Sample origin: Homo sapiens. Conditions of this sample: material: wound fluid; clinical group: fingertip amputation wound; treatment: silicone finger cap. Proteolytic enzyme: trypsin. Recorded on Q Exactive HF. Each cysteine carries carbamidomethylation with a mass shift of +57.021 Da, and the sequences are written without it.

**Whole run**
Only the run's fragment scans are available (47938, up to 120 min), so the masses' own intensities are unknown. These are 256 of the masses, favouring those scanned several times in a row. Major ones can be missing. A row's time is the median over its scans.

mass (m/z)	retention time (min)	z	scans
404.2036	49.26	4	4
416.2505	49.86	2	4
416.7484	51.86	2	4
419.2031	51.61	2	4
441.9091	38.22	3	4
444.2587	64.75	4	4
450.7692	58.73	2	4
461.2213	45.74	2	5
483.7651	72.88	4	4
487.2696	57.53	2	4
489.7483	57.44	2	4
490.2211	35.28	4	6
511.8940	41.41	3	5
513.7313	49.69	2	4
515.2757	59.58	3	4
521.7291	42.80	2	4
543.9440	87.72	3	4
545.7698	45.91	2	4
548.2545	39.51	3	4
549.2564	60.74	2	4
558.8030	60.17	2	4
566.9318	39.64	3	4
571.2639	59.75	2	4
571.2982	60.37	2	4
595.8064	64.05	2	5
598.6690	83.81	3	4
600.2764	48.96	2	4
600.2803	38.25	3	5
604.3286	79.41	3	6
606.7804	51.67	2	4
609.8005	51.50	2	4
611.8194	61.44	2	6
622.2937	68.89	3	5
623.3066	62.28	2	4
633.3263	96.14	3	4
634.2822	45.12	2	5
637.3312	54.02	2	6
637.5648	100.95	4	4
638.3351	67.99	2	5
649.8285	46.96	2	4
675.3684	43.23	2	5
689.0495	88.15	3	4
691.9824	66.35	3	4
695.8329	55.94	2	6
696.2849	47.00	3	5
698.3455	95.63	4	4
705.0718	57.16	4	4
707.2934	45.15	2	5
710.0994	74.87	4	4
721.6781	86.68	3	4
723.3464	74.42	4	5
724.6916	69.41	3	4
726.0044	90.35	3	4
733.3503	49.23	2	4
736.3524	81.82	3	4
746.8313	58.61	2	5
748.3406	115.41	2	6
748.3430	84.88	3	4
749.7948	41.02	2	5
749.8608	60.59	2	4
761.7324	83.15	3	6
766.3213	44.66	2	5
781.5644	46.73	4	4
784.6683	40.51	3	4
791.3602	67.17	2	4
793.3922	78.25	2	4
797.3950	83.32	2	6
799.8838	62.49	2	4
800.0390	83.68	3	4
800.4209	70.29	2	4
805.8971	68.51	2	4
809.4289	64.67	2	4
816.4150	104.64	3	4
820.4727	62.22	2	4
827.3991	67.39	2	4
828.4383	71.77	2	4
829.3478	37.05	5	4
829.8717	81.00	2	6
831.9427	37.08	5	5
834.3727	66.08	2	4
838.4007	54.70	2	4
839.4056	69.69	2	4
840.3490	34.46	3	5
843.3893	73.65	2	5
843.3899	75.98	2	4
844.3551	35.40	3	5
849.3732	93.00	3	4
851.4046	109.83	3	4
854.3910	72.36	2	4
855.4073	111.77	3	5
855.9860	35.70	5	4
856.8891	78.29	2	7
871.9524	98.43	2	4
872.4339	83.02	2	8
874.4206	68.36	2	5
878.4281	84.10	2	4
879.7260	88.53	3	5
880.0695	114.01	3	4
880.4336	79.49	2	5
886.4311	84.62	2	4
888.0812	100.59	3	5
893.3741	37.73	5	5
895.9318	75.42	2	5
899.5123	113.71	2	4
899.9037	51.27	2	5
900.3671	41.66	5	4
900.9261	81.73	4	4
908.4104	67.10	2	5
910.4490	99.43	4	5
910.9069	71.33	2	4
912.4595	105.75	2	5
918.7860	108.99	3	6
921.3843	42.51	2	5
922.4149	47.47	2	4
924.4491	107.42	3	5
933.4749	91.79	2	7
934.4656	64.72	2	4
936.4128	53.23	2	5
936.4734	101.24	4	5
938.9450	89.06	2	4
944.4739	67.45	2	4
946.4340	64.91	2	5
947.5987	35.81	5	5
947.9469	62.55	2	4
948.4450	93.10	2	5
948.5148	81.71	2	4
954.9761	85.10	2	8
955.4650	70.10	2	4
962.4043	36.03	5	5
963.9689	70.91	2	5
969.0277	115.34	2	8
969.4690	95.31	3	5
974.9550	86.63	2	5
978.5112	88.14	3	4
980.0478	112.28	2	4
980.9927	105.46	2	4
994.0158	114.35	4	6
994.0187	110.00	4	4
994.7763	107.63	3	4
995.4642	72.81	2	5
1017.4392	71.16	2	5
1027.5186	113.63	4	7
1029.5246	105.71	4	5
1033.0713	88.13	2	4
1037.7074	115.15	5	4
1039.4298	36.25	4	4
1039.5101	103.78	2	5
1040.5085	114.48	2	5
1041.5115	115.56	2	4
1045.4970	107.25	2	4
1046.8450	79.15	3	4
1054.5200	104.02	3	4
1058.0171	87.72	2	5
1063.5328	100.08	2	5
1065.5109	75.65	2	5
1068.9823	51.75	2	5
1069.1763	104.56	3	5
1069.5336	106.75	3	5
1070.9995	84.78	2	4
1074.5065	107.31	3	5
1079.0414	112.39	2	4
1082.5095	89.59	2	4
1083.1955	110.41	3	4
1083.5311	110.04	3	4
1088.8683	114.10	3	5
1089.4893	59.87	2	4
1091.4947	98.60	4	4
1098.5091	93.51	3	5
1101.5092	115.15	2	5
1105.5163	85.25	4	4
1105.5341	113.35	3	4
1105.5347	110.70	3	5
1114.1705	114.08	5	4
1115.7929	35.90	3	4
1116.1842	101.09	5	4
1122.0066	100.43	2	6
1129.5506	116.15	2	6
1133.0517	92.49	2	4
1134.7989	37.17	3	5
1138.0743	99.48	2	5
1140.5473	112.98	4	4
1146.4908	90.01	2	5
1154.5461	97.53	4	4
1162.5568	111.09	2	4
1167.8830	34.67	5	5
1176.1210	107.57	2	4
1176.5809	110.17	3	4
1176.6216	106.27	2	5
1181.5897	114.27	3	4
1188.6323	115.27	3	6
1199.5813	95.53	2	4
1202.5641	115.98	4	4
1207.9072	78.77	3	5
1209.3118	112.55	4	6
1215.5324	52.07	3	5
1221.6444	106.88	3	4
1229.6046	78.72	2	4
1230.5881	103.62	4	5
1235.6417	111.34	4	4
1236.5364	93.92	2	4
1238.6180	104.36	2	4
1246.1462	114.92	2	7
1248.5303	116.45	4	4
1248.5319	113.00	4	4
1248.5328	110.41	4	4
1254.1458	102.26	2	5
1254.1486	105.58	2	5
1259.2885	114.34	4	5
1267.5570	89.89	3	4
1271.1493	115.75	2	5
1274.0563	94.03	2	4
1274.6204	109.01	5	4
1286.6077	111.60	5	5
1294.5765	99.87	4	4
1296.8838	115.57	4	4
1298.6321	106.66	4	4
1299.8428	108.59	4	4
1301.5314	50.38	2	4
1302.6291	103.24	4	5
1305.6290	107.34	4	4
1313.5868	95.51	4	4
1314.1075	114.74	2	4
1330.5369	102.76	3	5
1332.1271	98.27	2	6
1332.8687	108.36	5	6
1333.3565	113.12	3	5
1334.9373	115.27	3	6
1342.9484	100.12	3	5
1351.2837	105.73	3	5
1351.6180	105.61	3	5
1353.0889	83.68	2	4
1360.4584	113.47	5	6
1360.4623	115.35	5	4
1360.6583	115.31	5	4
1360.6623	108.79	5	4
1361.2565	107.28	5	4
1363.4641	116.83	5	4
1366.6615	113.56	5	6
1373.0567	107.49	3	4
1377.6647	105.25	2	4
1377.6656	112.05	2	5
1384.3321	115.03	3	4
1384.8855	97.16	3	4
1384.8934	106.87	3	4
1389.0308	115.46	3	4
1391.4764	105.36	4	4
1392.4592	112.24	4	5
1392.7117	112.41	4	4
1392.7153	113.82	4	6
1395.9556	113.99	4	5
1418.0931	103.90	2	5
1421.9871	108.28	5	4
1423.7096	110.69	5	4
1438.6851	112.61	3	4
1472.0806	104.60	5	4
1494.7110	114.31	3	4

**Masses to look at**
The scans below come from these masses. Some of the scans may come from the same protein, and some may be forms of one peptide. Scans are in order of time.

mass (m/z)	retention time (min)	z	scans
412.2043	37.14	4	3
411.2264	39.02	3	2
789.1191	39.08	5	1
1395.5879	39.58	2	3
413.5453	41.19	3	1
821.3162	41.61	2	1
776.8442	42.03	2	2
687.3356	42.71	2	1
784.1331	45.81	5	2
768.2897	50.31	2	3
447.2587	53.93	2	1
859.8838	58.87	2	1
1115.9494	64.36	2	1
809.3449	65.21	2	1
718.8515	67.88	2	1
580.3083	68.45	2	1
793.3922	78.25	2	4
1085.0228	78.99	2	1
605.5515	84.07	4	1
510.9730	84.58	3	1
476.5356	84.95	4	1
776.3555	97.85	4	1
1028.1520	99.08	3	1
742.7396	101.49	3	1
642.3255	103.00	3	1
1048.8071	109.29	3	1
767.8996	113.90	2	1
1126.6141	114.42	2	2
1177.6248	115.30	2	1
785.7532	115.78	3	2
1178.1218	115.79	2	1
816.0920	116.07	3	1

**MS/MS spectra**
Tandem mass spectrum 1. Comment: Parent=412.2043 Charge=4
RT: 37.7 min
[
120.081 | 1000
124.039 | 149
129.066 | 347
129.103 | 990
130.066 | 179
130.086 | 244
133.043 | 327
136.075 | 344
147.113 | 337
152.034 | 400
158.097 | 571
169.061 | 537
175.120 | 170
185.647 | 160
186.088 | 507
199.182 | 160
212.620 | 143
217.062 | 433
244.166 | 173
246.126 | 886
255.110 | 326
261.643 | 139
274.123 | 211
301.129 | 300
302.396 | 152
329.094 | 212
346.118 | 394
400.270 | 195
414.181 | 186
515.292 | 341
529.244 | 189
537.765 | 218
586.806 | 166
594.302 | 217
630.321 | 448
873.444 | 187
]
Explained peaks:
ion	m/z
y1 +K	147.113
y2 +P	244.166
y3 +R	400.270
y4 +D	515.292
y5 +D	630.321
y7 +N(+0.98)K	873.444
y9 2+ +NS	537.765
y10 2+ +I	594.302
b2 +GQ	186.088
b3 +C	346.118
y1-H2O	129.103
y1-NH3	130.086
y9-NH3 2+	529.244
b2-NH3	169.061
b3-NH3	329.094
imm C(cam)	133.043
Possible peptides:
* GQCIINSN(+0.98)KDDRPK, 0.70
* GQCIIN(+0.98)SNKDDRPK, 0.25
Positional isomers that this scan does not fully resolve.

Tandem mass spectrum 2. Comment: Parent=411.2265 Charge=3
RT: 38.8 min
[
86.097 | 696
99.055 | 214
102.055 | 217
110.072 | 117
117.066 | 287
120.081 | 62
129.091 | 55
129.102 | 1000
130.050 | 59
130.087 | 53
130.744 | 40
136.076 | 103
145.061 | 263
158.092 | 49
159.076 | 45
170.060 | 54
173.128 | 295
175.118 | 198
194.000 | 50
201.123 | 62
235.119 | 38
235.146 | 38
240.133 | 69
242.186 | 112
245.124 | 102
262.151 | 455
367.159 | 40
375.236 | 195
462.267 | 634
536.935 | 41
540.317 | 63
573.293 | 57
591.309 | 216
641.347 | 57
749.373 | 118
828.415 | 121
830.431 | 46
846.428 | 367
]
Explained peaks:
ion	m/z
y1 +R	175.118
y2 +S	262.151
y3 +I	375.236
y4 +S	462.267
y5 +E	591.309
y7 +GT	749.373
y8 +P	846.428
b2 +GS	145.061
b6	540.317
y1-NH3	158.092
y2-NH3	245.124
y5-H2O	573.293
y8-H2O	828.415
b3-H2O	240.133
a2	117.066
internal-GT	159.076
internal-SL-CO	173.128
internal-SL	201.123
internal-LK	242.186
imm L/I	86.097
imm E	102.055
Possible peptides:
* GSLKPGTESISR, 0.99

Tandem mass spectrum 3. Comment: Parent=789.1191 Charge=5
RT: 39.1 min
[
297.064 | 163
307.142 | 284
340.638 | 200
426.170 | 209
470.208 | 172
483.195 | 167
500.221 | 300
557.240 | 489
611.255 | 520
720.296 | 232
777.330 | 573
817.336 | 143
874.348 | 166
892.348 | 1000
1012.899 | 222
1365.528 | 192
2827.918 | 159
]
Explained peaks:
ion	m/z
y2 +CK	307.142
y3 +Y	470.208
y4 +S	557.240
y5 +Y	720.296
y6 +G	777.330
y7 +D	892.348
y13	1365.528
y19 2+	1012.899
b5	426.170
b6 +G	483.195
b7 +Q	611.255
y7-H2O	874.348
b8-H2O 2+	340.638
Possible peptides:
* HGSGSGQSSSYGQHGSGSGQSSGYSQHGSGSGQDGYSYCK, 0.90

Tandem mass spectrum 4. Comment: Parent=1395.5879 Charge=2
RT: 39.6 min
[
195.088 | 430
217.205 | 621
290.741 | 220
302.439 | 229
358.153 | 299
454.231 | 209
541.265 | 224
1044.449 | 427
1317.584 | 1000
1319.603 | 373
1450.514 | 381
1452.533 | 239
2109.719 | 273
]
Explained peaks:
ion	m/z
y4	454.231
y5 +S	541.265
y11	1044.449
b2 +GH	195.088
b3 +Y	358.153
Possible peptides:
* GHYESGSGQTSGFGQHESGSGQSSGYSK, 0.60

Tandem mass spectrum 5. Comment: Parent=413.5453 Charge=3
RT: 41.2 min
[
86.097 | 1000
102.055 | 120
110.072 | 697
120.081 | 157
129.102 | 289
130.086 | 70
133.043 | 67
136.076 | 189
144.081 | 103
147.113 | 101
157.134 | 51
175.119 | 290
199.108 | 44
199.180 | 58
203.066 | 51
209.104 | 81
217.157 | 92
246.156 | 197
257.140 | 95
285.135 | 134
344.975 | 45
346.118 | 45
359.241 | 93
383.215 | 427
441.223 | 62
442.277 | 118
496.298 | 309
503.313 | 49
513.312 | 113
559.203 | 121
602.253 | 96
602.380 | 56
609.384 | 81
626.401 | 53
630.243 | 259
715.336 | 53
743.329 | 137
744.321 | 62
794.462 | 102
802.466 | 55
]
Explained peaks:
ion	m/z
y1 +R	175.119
y2 +A	246.156
y3 +H	383.215
y4 +I	496.298
y5 +L	609.384
y8 +GGA	794.462
b2 +HF	285.135
b5 +CGG	559.203
b6 +A	630.243
b7 +L	743.329
a2	257.140
a6	602.253
a7	715.336
internal-HA	209.104
internal-CGGA	346.118
imm L/I	86.097
imm H	110.072
imm F	120.081
imm C(cam)	133.043
Possible peptides:
* HFCGGALIHAR, 0.99

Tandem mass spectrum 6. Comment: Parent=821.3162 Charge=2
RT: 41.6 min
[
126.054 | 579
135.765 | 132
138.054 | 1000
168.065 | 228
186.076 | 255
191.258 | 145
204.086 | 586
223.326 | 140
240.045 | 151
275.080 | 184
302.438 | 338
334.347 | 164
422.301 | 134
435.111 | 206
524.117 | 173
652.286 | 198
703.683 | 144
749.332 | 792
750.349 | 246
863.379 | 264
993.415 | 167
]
Explained peaks:
ion	m/z
y5	652.286
y6 +P	749.332
y7 +N	863.379
b2 +NC	275.080
b3 +C	435.111
Possible peptides:
* NCCNTENPPGCYR, 0.90

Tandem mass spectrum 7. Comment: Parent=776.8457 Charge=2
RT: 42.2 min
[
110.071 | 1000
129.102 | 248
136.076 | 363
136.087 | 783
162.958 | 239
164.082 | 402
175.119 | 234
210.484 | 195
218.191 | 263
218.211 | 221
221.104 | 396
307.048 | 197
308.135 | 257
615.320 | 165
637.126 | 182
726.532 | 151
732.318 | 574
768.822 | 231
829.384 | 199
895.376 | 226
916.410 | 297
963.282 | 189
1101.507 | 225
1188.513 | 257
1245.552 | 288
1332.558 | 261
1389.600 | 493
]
Explained peaks:
ion	m/z
y1 +R	175.119
y7	829.384
y8 +S	916.410
y10 +GQ	1101.507
y11 +S	1188.513
y12 +G	1245.552
y13 +S	1332.558
y14 +G	1389.600
b1 +(+26.02)-H	164.082
b2 +G	221.104
b3 +S	308.135
a1	136.087
imm H	110.071
imm Y	136.076
Possible peptides:
* (+26.02)-HGSGSGQSSSYGPYR, 0.85

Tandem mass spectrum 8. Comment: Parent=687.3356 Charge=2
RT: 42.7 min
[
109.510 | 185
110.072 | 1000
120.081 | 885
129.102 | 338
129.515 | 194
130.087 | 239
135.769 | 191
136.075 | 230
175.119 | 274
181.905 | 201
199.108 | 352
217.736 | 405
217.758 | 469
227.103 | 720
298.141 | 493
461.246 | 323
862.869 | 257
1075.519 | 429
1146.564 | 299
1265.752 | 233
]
Explained peaks:
ion	m/z
y8	1075.519
y9 +A	1146.564
b2 +EP	227.103
b3 +A	298.141
y1-H2O	129.102
y1-NH3	130.087
a2	199.108
imm F	120.081
imm Y	136.075
Possible peptides:
* EPAPFNLYM(+15.99)FK at M+1, 0.45

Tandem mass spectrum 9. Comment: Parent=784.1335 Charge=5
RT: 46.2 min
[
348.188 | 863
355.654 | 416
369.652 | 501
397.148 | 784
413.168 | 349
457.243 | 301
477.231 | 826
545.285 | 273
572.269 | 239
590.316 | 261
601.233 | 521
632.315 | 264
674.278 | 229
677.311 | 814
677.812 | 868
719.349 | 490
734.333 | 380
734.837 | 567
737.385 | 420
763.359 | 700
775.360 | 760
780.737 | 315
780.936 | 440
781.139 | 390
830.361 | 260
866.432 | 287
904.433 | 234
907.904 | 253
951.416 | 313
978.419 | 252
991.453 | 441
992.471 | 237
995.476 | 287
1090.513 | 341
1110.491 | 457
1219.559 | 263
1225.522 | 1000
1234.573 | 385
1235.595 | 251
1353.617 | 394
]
Explained peaks:
ion	m/z
y5	545.285
y6 +S	632.315
y7 +S	719.349
y9 +GQ	904.433
y10 +S	991.453
y11 +V	1090.513
y13 +GS	1234.573
y15 2+ +PH	734.837
y16 2+ +G	763.359
y19 2+ +SSN(+0.98)	907.904
y20 2+ +S	951.416
b4	397.148
b6 +FG	601.233
b7 2+ +H	369.652
b8 2+ +S	413.168
b13 2+	674.278
y14-H2O	1353.617
y14-H2O 2+	677.311
y14-NH3 2+	677.812
parent-NH3 5+	780.737
parent-NH3 5+ M+1	780.936
parent-NH3 5+ M+2	781.139
Possible peptides:
* HGSDFGHSSSYGQHGSGSGWSSSN(+0.98)GPHGSVSGQSSGFGHK, 0.85

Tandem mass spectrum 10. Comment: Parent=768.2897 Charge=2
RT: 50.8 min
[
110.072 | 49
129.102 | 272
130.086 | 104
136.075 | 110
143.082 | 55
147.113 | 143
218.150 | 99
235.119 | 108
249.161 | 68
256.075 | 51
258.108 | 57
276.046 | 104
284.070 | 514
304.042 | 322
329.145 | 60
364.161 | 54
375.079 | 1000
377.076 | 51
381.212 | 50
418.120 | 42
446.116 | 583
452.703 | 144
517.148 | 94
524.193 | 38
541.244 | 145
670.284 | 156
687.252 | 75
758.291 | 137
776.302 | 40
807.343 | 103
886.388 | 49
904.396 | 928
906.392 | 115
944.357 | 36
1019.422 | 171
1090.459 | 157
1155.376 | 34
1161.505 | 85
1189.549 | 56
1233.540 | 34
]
Explained peaks: -
Possible peptides: no confident match

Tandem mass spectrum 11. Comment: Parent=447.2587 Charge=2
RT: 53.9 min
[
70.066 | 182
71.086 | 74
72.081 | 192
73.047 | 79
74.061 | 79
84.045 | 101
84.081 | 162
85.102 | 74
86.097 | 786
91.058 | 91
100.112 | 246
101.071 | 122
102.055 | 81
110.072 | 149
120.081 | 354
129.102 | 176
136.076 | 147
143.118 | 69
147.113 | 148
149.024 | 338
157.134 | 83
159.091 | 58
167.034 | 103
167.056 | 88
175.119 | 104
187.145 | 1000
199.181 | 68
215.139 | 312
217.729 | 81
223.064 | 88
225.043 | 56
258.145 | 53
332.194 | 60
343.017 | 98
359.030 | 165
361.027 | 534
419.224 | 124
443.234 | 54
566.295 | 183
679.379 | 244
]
Explained peaks:
ion	m/z
y1 +K	147.113
y3 +GQ	332.194
y4 +S	419.224
y5 +F	566.295
y6 +L	679.379
b2 +TL	215.139
y1-H2O	129.102
y2-NH3	258.145
a1	74.061
a2	187.145
imm Q-NH3	84.045
imm K-NH3	84.081
imm L/I	86.097
imm Q	101.071
imm F	120.081
Possible peptides:
* TLLFSGQK, 0.95

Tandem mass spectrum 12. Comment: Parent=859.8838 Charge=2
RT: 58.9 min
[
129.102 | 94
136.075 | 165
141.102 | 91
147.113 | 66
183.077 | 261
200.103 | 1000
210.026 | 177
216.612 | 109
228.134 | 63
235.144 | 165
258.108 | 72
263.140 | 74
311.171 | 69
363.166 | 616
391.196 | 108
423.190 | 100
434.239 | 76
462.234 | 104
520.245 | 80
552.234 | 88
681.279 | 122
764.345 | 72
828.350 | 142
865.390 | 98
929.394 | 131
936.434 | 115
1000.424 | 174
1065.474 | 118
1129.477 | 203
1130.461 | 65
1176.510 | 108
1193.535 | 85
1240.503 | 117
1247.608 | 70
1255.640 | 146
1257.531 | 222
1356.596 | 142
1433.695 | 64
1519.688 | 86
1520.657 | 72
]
Explained peaks:
ion	m/z
y1 +K	147.113
y3 +M(+15.99)E	423.190
y4 +E	552.234
y5 +E	681.279
y6 +F	828.350
y7 +T	929.394
y8 +A	1000.424
y9 +E	1129.477
y10 +Q	1257.531
y11 +V	1356.596
y12 +Y	1519.688
b2 +AQ	200.103
b3 +Y	363.166
b4 +V	462.234
y1-H2O	129.102
y6-CH4SO	764.345
y7-CH4SO	865.390
y8-CH4SO	936.434
y9-CH4SO	1065.474
y10-CH4SO	1193.535
y10-NH3	1240.503
b2-NH3	183.077
a4	434.239
internal-VQ	228.134
internal-YV-CO	235.144
internal-QE	258.108
internal-YV	263.140
internal-QYV	391.196
imm Y	136.075
Possible peptides:
* AQYVQEATFEEM(+15.99)EK, 0.99

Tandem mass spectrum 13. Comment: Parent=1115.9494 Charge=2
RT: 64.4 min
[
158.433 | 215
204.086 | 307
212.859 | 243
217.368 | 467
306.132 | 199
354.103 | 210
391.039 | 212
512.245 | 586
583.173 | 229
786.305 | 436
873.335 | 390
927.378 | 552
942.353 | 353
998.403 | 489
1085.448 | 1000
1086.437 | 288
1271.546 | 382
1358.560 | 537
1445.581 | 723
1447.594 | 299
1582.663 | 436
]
Explained peaks:
ion	m/z
y4	512.245
y8	927.378
y10 +SA	1085.448
y12 +SW	1358.560
y13 +S	1445.581
y14 +H	1582.663
b7	786.305
b8 +S	873.335
b9-H2O	942.353
Possible peptides:
* (-17.03)-QESSFSHSSWSAGENDSYSR, 0.90

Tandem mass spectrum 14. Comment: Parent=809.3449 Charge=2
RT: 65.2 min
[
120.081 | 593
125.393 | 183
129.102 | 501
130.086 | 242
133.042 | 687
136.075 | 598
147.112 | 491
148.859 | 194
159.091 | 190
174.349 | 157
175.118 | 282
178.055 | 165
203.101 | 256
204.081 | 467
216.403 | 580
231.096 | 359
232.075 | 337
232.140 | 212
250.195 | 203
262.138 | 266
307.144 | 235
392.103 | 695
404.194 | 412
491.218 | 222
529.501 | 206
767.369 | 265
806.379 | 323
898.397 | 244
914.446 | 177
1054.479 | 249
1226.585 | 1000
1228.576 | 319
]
Explained peaks:
ion	m/z
y1 +R	175.118
y2 +G	232.140
y5 +GSD	491.218
y7 +YL	767.369
y8 +F	914.446
y11 +PTN	1226.585
b2 +CA	232.075
b3 +C	392.103
a1	133.042
a2	204.081
imm F	120.081
imm Y	136.075
Possible peptides:
* CACPTNFYLGSDGR, 0.99

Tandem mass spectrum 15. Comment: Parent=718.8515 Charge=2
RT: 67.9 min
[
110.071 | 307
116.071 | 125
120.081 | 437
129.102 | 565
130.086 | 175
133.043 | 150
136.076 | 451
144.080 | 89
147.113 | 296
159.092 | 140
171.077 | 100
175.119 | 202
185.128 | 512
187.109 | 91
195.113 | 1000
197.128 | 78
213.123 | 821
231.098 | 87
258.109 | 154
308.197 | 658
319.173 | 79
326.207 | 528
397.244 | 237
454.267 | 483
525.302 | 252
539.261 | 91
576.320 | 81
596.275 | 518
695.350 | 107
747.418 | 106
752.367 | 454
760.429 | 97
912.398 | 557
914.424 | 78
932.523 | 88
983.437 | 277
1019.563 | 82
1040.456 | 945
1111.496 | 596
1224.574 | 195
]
Explained peaks:
ion	m/z
y1 +R	175.119
y3 +GS	319.173
y5 +GY	539.261
y6 +G	596.275
y7 +V	695.350
y8 +G	752.367
y9 +C	912.398
y10 +A	983.437
y11 +G	1040.456
y12 +A	1111.496
y13 +L	1224.574
b2 +(+26.02)-VS	213.123
b3 +L	326.207
b4 +A	397.244
b5 +G	454.267
b6 +A	525.302
b2-H2O	195.113
b3-H2O	308.197
a2	185.128
imm C(cam)	133.043
imm Y	136.076
Possible peptides:
* (+26.02)-VSLAGACGVGGYGSR, 0.90

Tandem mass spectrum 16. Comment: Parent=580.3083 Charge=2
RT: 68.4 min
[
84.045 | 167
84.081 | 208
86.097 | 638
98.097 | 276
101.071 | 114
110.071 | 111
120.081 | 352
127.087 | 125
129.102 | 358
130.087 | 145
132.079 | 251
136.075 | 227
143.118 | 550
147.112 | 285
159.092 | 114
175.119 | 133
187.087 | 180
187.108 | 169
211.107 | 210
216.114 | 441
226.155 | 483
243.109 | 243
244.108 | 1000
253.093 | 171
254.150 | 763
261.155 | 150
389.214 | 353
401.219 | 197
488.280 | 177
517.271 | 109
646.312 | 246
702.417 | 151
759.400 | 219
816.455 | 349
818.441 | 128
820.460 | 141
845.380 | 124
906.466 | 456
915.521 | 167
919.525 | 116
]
Explained peaks:
ion	m/z
y1 +K	147.112
y2 +N	261.155
y3 +Q	389.214
y4 +Q	517.271
y5 +E	646.312
y6 +L	759.400
y7 +F	906.466
b2 +(+26.02)-VQ	254.150
b3 +F	401.219
y1-H2O	129.102
y1-NH3	130.087
a1	98.097
a2	226.155
internal-QN	243.109
imm E-H2O	84.045
imm K-NH3	84.081
imm L/I	86.097
imm Q	101.071
imm F	120.081
Possible peptides:
* (+26.02)-VQFLEQQNK, 0.85

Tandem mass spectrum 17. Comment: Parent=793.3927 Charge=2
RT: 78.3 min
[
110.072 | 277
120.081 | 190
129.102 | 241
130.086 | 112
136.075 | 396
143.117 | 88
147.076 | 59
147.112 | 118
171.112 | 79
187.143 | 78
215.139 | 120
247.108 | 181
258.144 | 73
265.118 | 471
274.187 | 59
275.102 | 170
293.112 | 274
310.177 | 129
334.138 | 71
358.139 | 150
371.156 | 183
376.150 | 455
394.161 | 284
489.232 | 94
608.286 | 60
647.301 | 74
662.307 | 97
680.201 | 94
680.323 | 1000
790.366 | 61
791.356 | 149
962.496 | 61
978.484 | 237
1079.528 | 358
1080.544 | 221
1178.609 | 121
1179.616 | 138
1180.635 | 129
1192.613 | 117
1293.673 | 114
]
Explained peaks:
ion	m/z
y1 +K	147.112
y2 +Y	310.177
y6	680.323
y9 +GLQ	978.484
y10 +T	1079.528
y11 +I	1192.613
y12 +T	1293.673
b2 +(+42.01)-SY	293.112
b3 +T	394.161
b5 +IT	608.286
y1-H2O	129.102
y1-NH3	130.086
y6-H2O	662.307
y7-H2O	790.366
y7-NH3	791.356
b2-H2O	275.102
b3-H2O	376.150
b4-H2O	489.232
b6-H2O	647.301
a2	265.118
internal-GL-CO	143.117
internal-GL	171.112
internal-TI-CO	187.143
internal-TI	215.139
internal-PGTD	371.156
imm Y	136.075
Possible peptides:
* (+42.01)-SYTITGLQPGTDYK, 0.85

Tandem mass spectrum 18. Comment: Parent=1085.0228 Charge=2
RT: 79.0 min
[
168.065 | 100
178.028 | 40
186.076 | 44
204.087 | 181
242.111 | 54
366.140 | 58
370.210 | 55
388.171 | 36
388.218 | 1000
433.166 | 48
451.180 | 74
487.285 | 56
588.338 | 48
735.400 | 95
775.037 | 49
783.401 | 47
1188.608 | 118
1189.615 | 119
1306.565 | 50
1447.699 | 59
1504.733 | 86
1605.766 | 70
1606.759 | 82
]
Explained peaks:
ion	m/z
y4	388.218
y5 +V	487.285
y6 +T	588.338
y7 +F	735.400
y11	1188.608
y14 +GN(+0.98)S	1447.699
y15 +G	1504.733
y16 +T	1605.766
y4-H2O	370.210
internal-PGS	242.111
internal-TYGE	451.180
y11 M+1	1189.615
y16 M+1	1606.759
Possible peptides:
* ITYGETGGN(+0.98)SPVQEFTVPGSK, 0.65
* ITYGETGGNSPVQ(+0.98)EFTVPGSK, 0.25
Positional isomers that this scan does not fully resolve.

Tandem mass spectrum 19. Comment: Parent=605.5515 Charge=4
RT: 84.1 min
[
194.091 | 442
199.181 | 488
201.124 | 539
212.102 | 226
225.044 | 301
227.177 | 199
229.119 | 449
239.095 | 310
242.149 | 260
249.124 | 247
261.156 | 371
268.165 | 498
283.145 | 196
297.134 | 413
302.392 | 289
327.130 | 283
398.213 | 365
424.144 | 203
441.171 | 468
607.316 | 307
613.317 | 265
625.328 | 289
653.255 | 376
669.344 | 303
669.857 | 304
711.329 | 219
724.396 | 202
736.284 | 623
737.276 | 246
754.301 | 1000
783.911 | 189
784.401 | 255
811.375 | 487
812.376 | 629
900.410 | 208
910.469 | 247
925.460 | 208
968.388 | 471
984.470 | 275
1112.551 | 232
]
Explained peaks:
ion	m/z
y2 +NK	261.156
y3 +H	398.213
y5 +RD	669.344
y8 +SLD	984.470
y9 +Q	1112.551
y10 2+ +L	613.317
y11 2+ +I	669.857
y13 2+ +DI	783.911
b2 +NP	212.102
b4 +ND	441.171
b6 +PD	653.255
b7 +T	754.301
b9 +VD	968.388
b2-H2O	194.091
b4-NH3	424.144
b7-H2O	736.284
b7-NH3	737.276
internal-II-CO	199.181
internal-TV	201.124
internal-II	227.177
internal-DI	229.119
internal-LQ	242.149
internal-PND	327.130
Possible peptides:
* NPNDPDTVDIILQSLDRDHNK, 0.75
* PNNDPDTVDIILQSLDRDHNK, 0.20
The peaks leave doubt about the order of one residue pair.

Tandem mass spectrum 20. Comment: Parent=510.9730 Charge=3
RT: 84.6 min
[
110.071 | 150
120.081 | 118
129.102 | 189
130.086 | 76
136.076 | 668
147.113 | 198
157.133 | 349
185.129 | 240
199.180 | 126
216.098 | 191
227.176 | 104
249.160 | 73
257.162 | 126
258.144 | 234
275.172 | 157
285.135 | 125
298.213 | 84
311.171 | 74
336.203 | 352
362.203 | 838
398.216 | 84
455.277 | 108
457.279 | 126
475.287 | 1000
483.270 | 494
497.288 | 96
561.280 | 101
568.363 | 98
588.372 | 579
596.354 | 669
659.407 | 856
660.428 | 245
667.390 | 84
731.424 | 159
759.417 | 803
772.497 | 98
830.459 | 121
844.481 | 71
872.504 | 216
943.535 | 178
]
Explained peaks:
ion	m/z
y1 +K	147.113
y2 +Q	275.172
y3 +S	362.203
y4 +L	475.287
y5 +I	588.372
y6 +A	659.407
y7 +I	772.497
b3 +VVH	336.203
b4 +F	483.270
b5 +I	596.354
b6 +Y	759.417
b7 +I	872.504
b8 +A	943.535
y1-H2O	129.102
y1-NH3	130.086
y2-H2O	257.162
y2-NH3	258.144
y4-H2O	457.279
a4	455.277
a5	568.363
a6	731.424
internal-IA-CO	157.133
internal-IA	185.129
internal-IL-CO	199.180
internal-SQ	216.098
internal-IL	227.176
internal-HF	285.135
internal-IAI	298.213
internal-HFI	398.216
internal-VHFI	497.288
internal-HFIY	561.280
imm H	110.071
imm F	120.081
imm Y	136.076
Possible peptides:
* VVHFIYIAILSQK, 0.99

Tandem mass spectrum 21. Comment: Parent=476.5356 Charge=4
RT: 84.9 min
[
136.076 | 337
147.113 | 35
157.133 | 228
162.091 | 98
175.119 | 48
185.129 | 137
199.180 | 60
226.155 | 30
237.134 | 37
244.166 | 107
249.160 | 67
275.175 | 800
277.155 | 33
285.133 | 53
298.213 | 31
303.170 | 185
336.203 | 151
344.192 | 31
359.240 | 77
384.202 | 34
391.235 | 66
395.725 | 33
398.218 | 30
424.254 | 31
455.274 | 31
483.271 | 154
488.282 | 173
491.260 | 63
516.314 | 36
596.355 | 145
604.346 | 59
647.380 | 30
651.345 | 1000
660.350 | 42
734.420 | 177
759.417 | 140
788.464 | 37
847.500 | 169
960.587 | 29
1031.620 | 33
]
Relative to scan 20, the neutral mass is about 372.22 Da heavier. Shared peaks include scan 20's b3, b4, b5, b6 and y1. Moved by the same mass: that scan's y2 to 647.380 (y5 here), y3 to 734.420 (y6 here), y4 to 847.500 (y7 here), y5 to 960.587 (y8 here), y6 to 1031.620 (y9 here).
Explained peaks:
ion	m/z
y1 +K	147.113
y2 +P	244.166
y3 +F	391.235
y5 +QK	647.380
y6 +S	734.420
y7 +L	847.500
y7 2+	424.254
y8 +I	960.587
y9 +A	1031.620
y9 2+	516.314
b3 +VVH	336.203
b4 +F	483.271
b5 +I	596.355
b6 +Y	759.417
y2-H2O	226.155
a4	455.274
internal-IAI	298.213
internal-SQK	344.192
internal-VHF	384.202
internal-HFI	398.218
internal-SQKF	491.260
imm Y	136.076
Possible peptides:
* VVHFIYIAILSQKFPK, 0.99

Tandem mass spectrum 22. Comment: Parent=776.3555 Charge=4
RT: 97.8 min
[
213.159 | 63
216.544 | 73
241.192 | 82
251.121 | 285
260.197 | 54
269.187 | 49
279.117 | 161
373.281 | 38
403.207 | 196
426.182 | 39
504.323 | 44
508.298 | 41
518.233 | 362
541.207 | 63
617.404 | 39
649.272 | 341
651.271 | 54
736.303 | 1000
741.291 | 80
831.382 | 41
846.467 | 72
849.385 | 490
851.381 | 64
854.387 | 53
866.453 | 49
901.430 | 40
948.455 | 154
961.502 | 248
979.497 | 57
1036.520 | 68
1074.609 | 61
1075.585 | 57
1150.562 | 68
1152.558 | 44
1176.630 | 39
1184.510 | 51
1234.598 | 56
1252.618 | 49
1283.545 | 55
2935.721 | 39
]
Explained peaks:
ion	m/z
y3 +NNR	403.207
y4 +D	518.233
y5 +M	649.272
y6 +S	736.303
y7 +L	849.385
y8 +V	948.455
b2 +MF	279.117
b3 +F	426.182
b4 +D	541.207
b6 +AE	741.291
b7 +L	854.387
y7-H2O	831.382
a2	251.121
internal-VL	213.159
Possible peptides:
* MFFDAELSQMQTHVSDTSVVLSMDNNR, 0.90

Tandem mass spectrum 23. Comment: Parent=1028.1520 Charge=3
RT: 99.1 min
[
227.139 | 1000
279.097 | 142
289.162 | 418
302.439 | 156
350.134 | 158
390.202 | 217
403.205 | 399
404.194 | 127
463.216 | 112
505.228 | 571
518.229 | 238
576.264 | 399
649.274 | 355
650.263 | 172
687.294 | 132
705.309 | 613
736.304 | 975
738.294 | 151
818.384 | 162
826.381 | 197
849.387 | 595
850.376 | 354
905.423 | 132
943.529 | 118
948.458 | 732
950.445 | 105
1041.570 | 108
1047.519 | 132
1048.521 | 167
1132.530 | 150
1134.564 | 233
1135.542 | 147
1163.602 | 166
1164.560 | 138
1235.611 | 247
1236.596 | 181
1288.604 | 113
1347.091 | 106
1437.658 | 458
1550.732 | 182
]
Explained peaks: -
Possible peptides: unassigned

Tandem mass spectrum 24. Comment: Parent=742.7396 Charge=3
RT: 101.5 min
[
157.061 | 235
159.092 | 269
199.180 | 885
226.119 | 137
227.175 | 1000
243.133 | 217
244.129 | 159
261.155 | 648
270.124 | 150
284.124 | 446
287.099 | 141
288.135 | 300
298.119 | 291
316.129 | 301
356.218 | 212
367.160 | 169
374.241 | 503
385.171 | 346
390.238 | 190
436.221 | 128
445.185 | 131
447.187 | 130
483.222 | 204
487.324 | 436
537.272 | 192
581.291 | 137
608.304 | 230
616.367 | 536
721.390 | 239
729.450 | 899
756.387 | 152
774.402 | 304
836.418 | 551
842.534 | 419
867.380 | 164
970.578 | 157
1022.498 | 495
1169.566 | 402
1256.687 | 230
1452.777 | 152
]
Explained peaks:
ion	m/z
y2 +NK	261.155
y3 +L	374.241
y4 +I	487.324
y5 +E	616.367
y6 +L	729.450
y7 +L	842.534
y11	1256.687
b2 +LL	227.175
b3 +Y	390.238
b7	774.402
y2-NH3	244.129
b7-H2O	756.387
a2	199.180
internal-LE	243.133
internal-PAD	284.124
internal-GND	287.099
internal-LLE	356.218
internal-PADT	385.171
internal-YPAD	447.187
internal-PVGND	483.222
internal-PADTPV	581.291
Possible peptides:
* LLYPADTPVGNDQLLEILNK, 0.99
Probably co-isolated: EWFWDLATGTMK/2 at m/z 742.85, with b2 316.129, y4 436.221, y5 537.272, y6 608.304, y7 721.390, y8 836.418, y9 1022.498, y10 1169.566

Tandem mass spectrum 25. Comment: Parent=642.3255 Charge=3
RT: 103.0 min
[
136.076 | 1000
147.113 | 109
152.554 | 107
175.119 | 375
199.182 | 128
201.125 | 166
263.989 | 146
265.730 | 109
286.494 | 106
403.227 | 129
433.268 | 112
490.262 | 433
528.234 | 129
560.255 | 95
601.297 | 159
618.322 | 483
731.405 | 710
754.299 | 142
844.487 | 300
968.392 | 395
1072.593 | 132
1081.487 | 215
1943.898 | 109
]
Explained peaks:
ion	m/z
y1 +R	175.119
y3 +LD	403.227
y4 +S	490.262
y5 +Q	618.322
y6 +L	731.405
y7 +I	844.487
y9 +DI	1072.593
b7	754.299
b9 +VD	968.392
b10 +I	1081.487
y5-NH3	601.297
internal-TV	201.125
internal-PDTVD	528.234
Possible peptides:
* NPNDPDTVDIILQSLDR, 0.99

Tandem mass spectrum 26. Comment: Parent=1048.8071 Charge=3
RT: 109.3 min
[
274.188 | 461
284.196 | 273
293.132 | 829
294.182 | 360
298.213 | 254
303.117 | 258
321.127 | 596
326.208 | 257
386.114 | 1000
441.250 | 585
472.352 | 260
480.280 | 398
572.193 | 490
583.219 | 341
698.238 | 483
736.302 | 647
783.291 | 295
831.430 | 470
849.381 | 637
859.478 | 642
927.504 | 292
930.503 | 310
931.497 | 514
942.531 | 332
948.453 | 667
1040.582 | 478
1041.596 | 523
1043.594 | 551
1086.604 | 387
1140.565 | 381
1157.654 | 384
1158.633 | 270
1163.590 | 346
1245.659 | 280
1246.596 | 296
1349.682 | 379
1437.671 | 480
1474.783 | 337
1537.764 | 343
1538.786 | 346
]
Explained peaks:
ion	m/z
y6	736.302
y7 +L	849.381
y8 +V	948.453
y13	1437.671
b2 +(+26.02)-M(+15.99)F	321.127
b4 +FD	583.219
b6 +AE	783.291
b2-H2O	303.117
a2	293.132
Possible peptides:
* (+26.02)-M(+15.99)FFDAELSQMQTHVSDTSVVLSMDNNR, 0.35

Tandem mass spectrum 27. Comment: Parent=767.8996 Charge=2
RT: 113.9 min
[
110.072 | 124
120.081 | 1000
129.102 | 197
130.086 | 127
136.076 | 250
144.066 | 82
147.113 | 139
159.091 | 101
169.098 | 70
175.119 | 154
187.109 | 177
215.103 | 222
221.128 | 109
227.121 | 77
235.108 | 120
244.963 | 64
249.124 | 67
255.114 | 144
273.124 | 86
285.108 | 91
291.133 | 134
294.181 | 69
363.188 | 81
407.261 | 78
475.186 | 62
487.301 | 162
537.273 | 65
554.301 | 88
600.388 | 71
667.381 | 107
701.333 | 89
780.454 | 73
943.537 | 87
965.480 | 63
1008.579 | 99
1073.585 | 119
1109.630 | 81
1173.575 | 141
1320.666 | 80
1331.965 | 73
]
Explained peaks:
ion	m/z
y1 +K	147.113
y2 +F	294.181
y3 +I	407.261
y4 +M(+15.99)	554.301
y5 +L	667.381
y6 +L	780.454
y7 +Y	943.537
y10 +FTE	1320.666
b2 +VD	215.103
y1-H2O	129.102
y1-NH3	130.086
y4-NH3	537.273
y8-CH4SO	1008.579
a2	187.109
internal-FT-CO	221.128
internal-FT	249.124
imm F	120.081
imm Y	136.076
Possible peptides:
* VDFTEYLLM(+15.99)IFK, 0.99

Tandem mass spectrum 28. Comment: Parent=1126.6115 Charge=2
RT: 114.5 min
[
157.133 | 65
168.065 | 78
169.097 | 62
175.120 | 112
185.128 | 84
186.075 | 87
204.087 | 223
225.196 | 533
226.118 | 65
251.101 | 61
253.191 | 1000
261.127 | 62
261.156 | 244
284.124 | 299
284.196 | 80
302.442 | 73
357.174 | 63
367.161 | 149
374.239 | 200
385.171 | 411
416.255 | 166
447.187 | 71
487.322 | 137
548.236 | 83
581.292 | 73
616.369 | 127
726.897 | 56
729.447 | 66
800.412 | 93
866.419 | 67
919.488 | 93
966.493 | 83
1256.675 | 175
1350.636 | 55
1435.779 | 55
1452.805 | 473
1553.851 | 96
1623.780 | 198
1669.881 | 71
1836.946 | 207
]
Against scan 24, this peptide measures about 26.01 Da heavier. Shared peaks include that scan's y2, y3, y4, y5, y6 and y11. Moved by the same mass: that scan's b2 to 253.191, b3 to 416.255, b7 to 800.412.
Explained peaks:
ion	m/z
y2 +NK	261.156
y3 +L	374.239
y4 +I	487.322
y5 +E	616.369
y6 +L	729.447
y11	1256.675
y13 +PV	1452.805
y13 2+	726.897
y14 +T	1553.851
y17 +PAD	1836.946
b2 +(+26.02)-LL	253.191
b3 +Y	416.255
b7	800.412
y13-NH3	1435.779
a2	225.196
internal-PA	169.097
internal-PAD	284.124
internal-DQL	357.174
internal-PADT	385.171
internal-YPAD	447.187
internal-PADTPV	581.292
Possible peptides:
* (+26.02)-LLYPADTPVGNDQLLEILNK, 0.85

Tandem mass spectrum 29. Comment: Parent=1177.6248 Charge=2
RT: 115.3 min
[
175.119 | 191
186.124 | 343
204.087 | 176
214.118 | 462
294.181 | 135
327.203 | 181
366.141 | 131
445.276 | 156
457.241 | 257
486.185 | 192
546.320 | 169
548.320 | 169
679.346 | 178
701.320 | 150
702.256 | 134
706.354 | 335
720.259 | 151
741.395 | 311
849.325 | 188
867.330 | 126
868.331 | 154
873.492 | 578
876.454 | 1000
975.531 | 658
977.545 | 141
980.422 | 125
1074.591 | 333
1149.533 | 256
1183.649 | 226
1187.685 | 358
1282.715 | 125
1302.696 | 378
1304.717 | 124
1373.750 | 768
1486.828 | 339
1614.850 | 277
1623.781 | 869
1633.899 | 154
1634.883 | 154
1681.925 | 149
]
Explained peaks:
ion	m/z
y2 +FK	294.181
y3 +Y	457.241
y6 +NAV	741.395
y10	1183.649
y11 +V	1282.715
y15	1614.850
b2 +NV	214.118
b3 +I	327.203
a2	186.124
Possible peptides:
* NVIGEGGISSSAVMVLVNAVYFK, 0.90

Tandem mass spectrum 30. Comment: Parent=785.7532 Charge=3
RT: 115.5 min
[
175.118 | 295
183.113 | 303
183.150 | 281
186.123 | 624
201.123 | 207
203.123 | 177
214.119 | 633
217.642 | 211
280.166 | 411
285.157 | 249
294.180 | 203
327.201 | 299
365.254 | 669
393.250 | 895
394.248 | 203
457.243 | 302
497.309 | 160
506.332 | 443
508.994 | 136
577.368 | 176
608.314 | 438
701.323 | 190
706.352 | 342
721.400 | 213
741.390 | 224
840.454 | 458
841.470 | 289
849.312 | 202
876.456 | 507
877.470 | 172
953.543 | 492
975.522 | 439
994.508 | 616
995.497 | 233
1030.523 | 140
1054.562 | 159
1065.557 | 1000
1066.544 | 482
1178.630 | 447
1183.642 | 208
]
Explained peaks:
ion	m/z
y2 +FK	294.180
y3 +Y	457.243
y6 +NAV	741.390
y7 +V	840.454
y8 +L	953.543
y10 +MV	1183.642
b2 +NV	214.119
b3 +I	327.201
a2	186.123
Possible peptides:
* NVIGEGGISSSAVMVLVNAVYFK at M+1, 0.90

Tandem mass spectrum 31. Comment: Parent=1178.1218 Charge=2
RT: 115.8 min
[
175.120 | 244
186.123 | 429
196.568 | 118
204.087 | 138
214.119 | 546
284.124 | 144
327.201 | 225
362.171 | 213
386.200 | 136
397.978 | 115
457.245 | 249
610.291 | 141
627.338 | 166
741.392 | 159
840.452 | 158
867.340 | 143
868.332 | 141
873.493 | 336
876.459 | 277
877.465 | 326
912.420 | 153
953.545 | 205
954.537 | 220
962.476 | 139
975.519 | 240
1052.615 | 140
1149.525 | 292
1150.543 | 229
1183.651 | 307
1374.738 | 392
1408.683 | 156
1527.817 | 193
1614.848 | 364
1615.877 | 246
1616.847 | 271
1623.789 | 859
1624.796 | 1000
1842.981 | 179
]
Explained peaks:
ion	m/z
y3 +YFK	457.245
y5 +AV	627.338
y6 +N	741.392
y7 +V	840.452
y8 +L	953.545
y9 +V	1052.615
y10 +M	1183.651
y14	1527.817
y15 +S	1614.848
b2 +NV	214.119
b3 +I	327.201
b7-NH3	610.291
a2	186.123
Possible peptides:
* NVIGEGGISSSAVMVLVNAVYFK at M+1, 0.99

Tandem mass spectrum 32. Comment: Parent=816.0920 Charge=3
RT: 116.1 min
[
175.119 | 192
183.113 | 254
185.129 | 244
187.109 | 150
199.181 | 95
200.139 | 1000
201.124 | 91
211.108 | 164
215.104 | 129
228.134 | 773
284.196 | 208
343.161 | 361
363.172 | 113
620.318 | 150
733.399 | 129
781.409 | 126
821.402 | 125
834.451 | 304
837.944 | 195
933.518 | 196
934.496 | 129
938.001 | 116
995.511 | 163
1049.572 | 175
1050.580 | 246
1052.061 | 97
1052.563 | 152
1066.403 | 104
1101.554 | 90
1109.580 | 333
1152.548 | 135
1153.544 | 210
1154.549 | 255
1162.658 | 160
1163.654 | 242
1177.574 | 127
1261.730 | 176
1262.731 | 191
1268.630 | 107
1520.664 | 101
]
Explained peaks:
ion	m/z
y1 +R	175.119
y18 2+	1052.563
b2 +NL	228.134
b3 +D	343.161
y19-NH3 2+	1101.554
b2-NH3	211.108
a2	200.139
Possible peptides:
* NLDLDSIIAEVRAQYEEIAQR, 0.45

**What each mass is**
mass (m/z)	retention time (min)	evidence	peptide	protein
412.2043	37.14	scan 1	GQCIINSN(+0.98)KDDRPK (site uncertain)	AFM
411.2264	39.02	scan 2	GSLKPGTESISR	HRNR
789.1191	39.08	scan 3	HGSGSGQSSSYGQHGSGSGQSSGYSQHGSGSGQDGYSYCK	HRNR
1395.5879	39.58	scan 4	GHYESGSGQTSGFGQHESGSGQSSGYSK (uncertain)	HRNR, if the peptide is right
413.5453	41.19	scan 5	HFCGGALIHAR	AZU1
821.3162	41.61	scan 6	NCCNTENPPGCYR	AFM
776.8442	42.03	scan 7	(+26.02)-HGSGSGQSSSYGPYR	HRNR
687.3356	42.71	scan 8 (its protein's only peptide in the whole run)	EPAPFNLYM(+15.99)FK at M+1 (only a guess)	TENM2, if the peptide is right (rests on one peptide)
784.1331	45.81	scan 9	HGSDFGHSSSYGQHGSGSGWSSSN(+0.98)GPHGSVSGQSSGFGHK	HRNR
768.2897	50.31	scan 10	not assigned	-
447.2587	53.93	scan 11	TLLFSGQK	LRP1
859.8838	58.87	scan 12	AQYVQEATFEEM(+15.99)EK	AFM
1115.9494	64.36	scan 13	(-17.03)-QESSFSHSSWSAGENDSYSR	HRNR
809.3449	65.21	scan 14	CACPTNFYLGSDGR	LRP1
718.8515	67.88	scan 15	(+26.02)-VSLAGACGVGGYGSR	KRT5 (or a close relative)
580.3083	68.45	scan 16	(+26.02)-VQFLEQQNK	KRT4 (or a close relative)
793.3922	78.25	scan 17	(+42.01)-SYTITGLQPGTDYK	FN1
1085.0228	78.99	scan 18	ITYGETGGN(+0.98)SPVQEFTVPGSK (site uncertain)	FN1
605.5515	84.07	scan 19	NPNDPDTVDIILQSLDRDHNK (uncertain)	HRNR, if the peptide is right
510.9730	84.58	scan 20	VVHFIYIAILSQK	AFM
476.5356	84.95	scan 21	VVHFIYIAILSQKFPK	AFM
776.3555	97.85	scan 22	MFFDAELSQMQTHVSDTSVVLSMDNNR	KRT5 (or a close relative)
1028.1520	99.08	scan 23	not assigned	-
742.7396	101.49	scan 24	LLYPADTPVGNDQLLEILNK	POSTN
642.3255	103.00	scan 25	NPNDPDTVDIILQSLDR	HRNR
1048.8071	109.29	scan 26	(+26.02)-M(+15.99)FFDAELSQMQTHVSDTSVVLSMDNNR (only a guess)	KRT5 (or a close relative), if the peptide is right
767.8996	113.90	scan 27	VDFTEYLLM(+15.99)IFK	HRNR
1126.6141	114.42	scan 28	(+26.02)-LLYPADTPVGNDQLLEILNK	POSTN
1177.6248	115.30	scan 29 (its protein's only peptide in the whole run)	NVIGEGGISSSAVMVLVNAVYFK	SERPINB7 (rests on one peptide)
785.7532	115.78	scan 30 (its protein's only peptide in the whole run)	NVIGEGGISSSAVMVLVNAVYFK at M+1	SERPINB7 (rests on one peptide)
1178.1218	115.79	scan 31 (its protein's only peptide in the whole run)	NVIGEGGISSSAVMVLVNAVYFK at M+1	SERPINB7 (rests on one peptide)
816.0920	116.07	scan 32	NLDLDSIIAEVRAQYEEIAQR (only a guess)	KRT4 (or a close relative), if the peptide is right

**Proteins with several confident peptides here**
- Scans 1, 6, 12, 20 and 21: 5 peptides of Afamin (AFM, P43652). These scans cover residues 52-65, 234-249, 311-324 and 383-395 of its 599 residues.
- Scans 2, 3, 7, 9, 13, 25 and 27: 7 peptides of Hornerin (HRNR, Q86YZ3). These scans cover residues 47-63, 69-80, 123-142, 146-157, 665-704, 1014-1028 and 2775-2814 of its 2850 residues. Scans 4 and 19 may belong here too.
- Scans 11 and 14: 2 peptides of Prolow-density lipoprotein receptor-related protein 1 (LRP1, Q07954). These scans cover residues 1735-1742 and 3315-3328 of its 4544 residues.
- Scans 15 and 22: 2 peptides of Keratin, type II cytoskeletal 5 (KRT5, P13647). These scans cover residues 49-63 and 305-331 of its 590 residues. Scan 26 may belong here too.
- Scans 17 and 18: 2 peptides of Fibronectin (FN1, P02751). These scans cover residues 1571-1591 and 1958-1971 of its 2477 residues.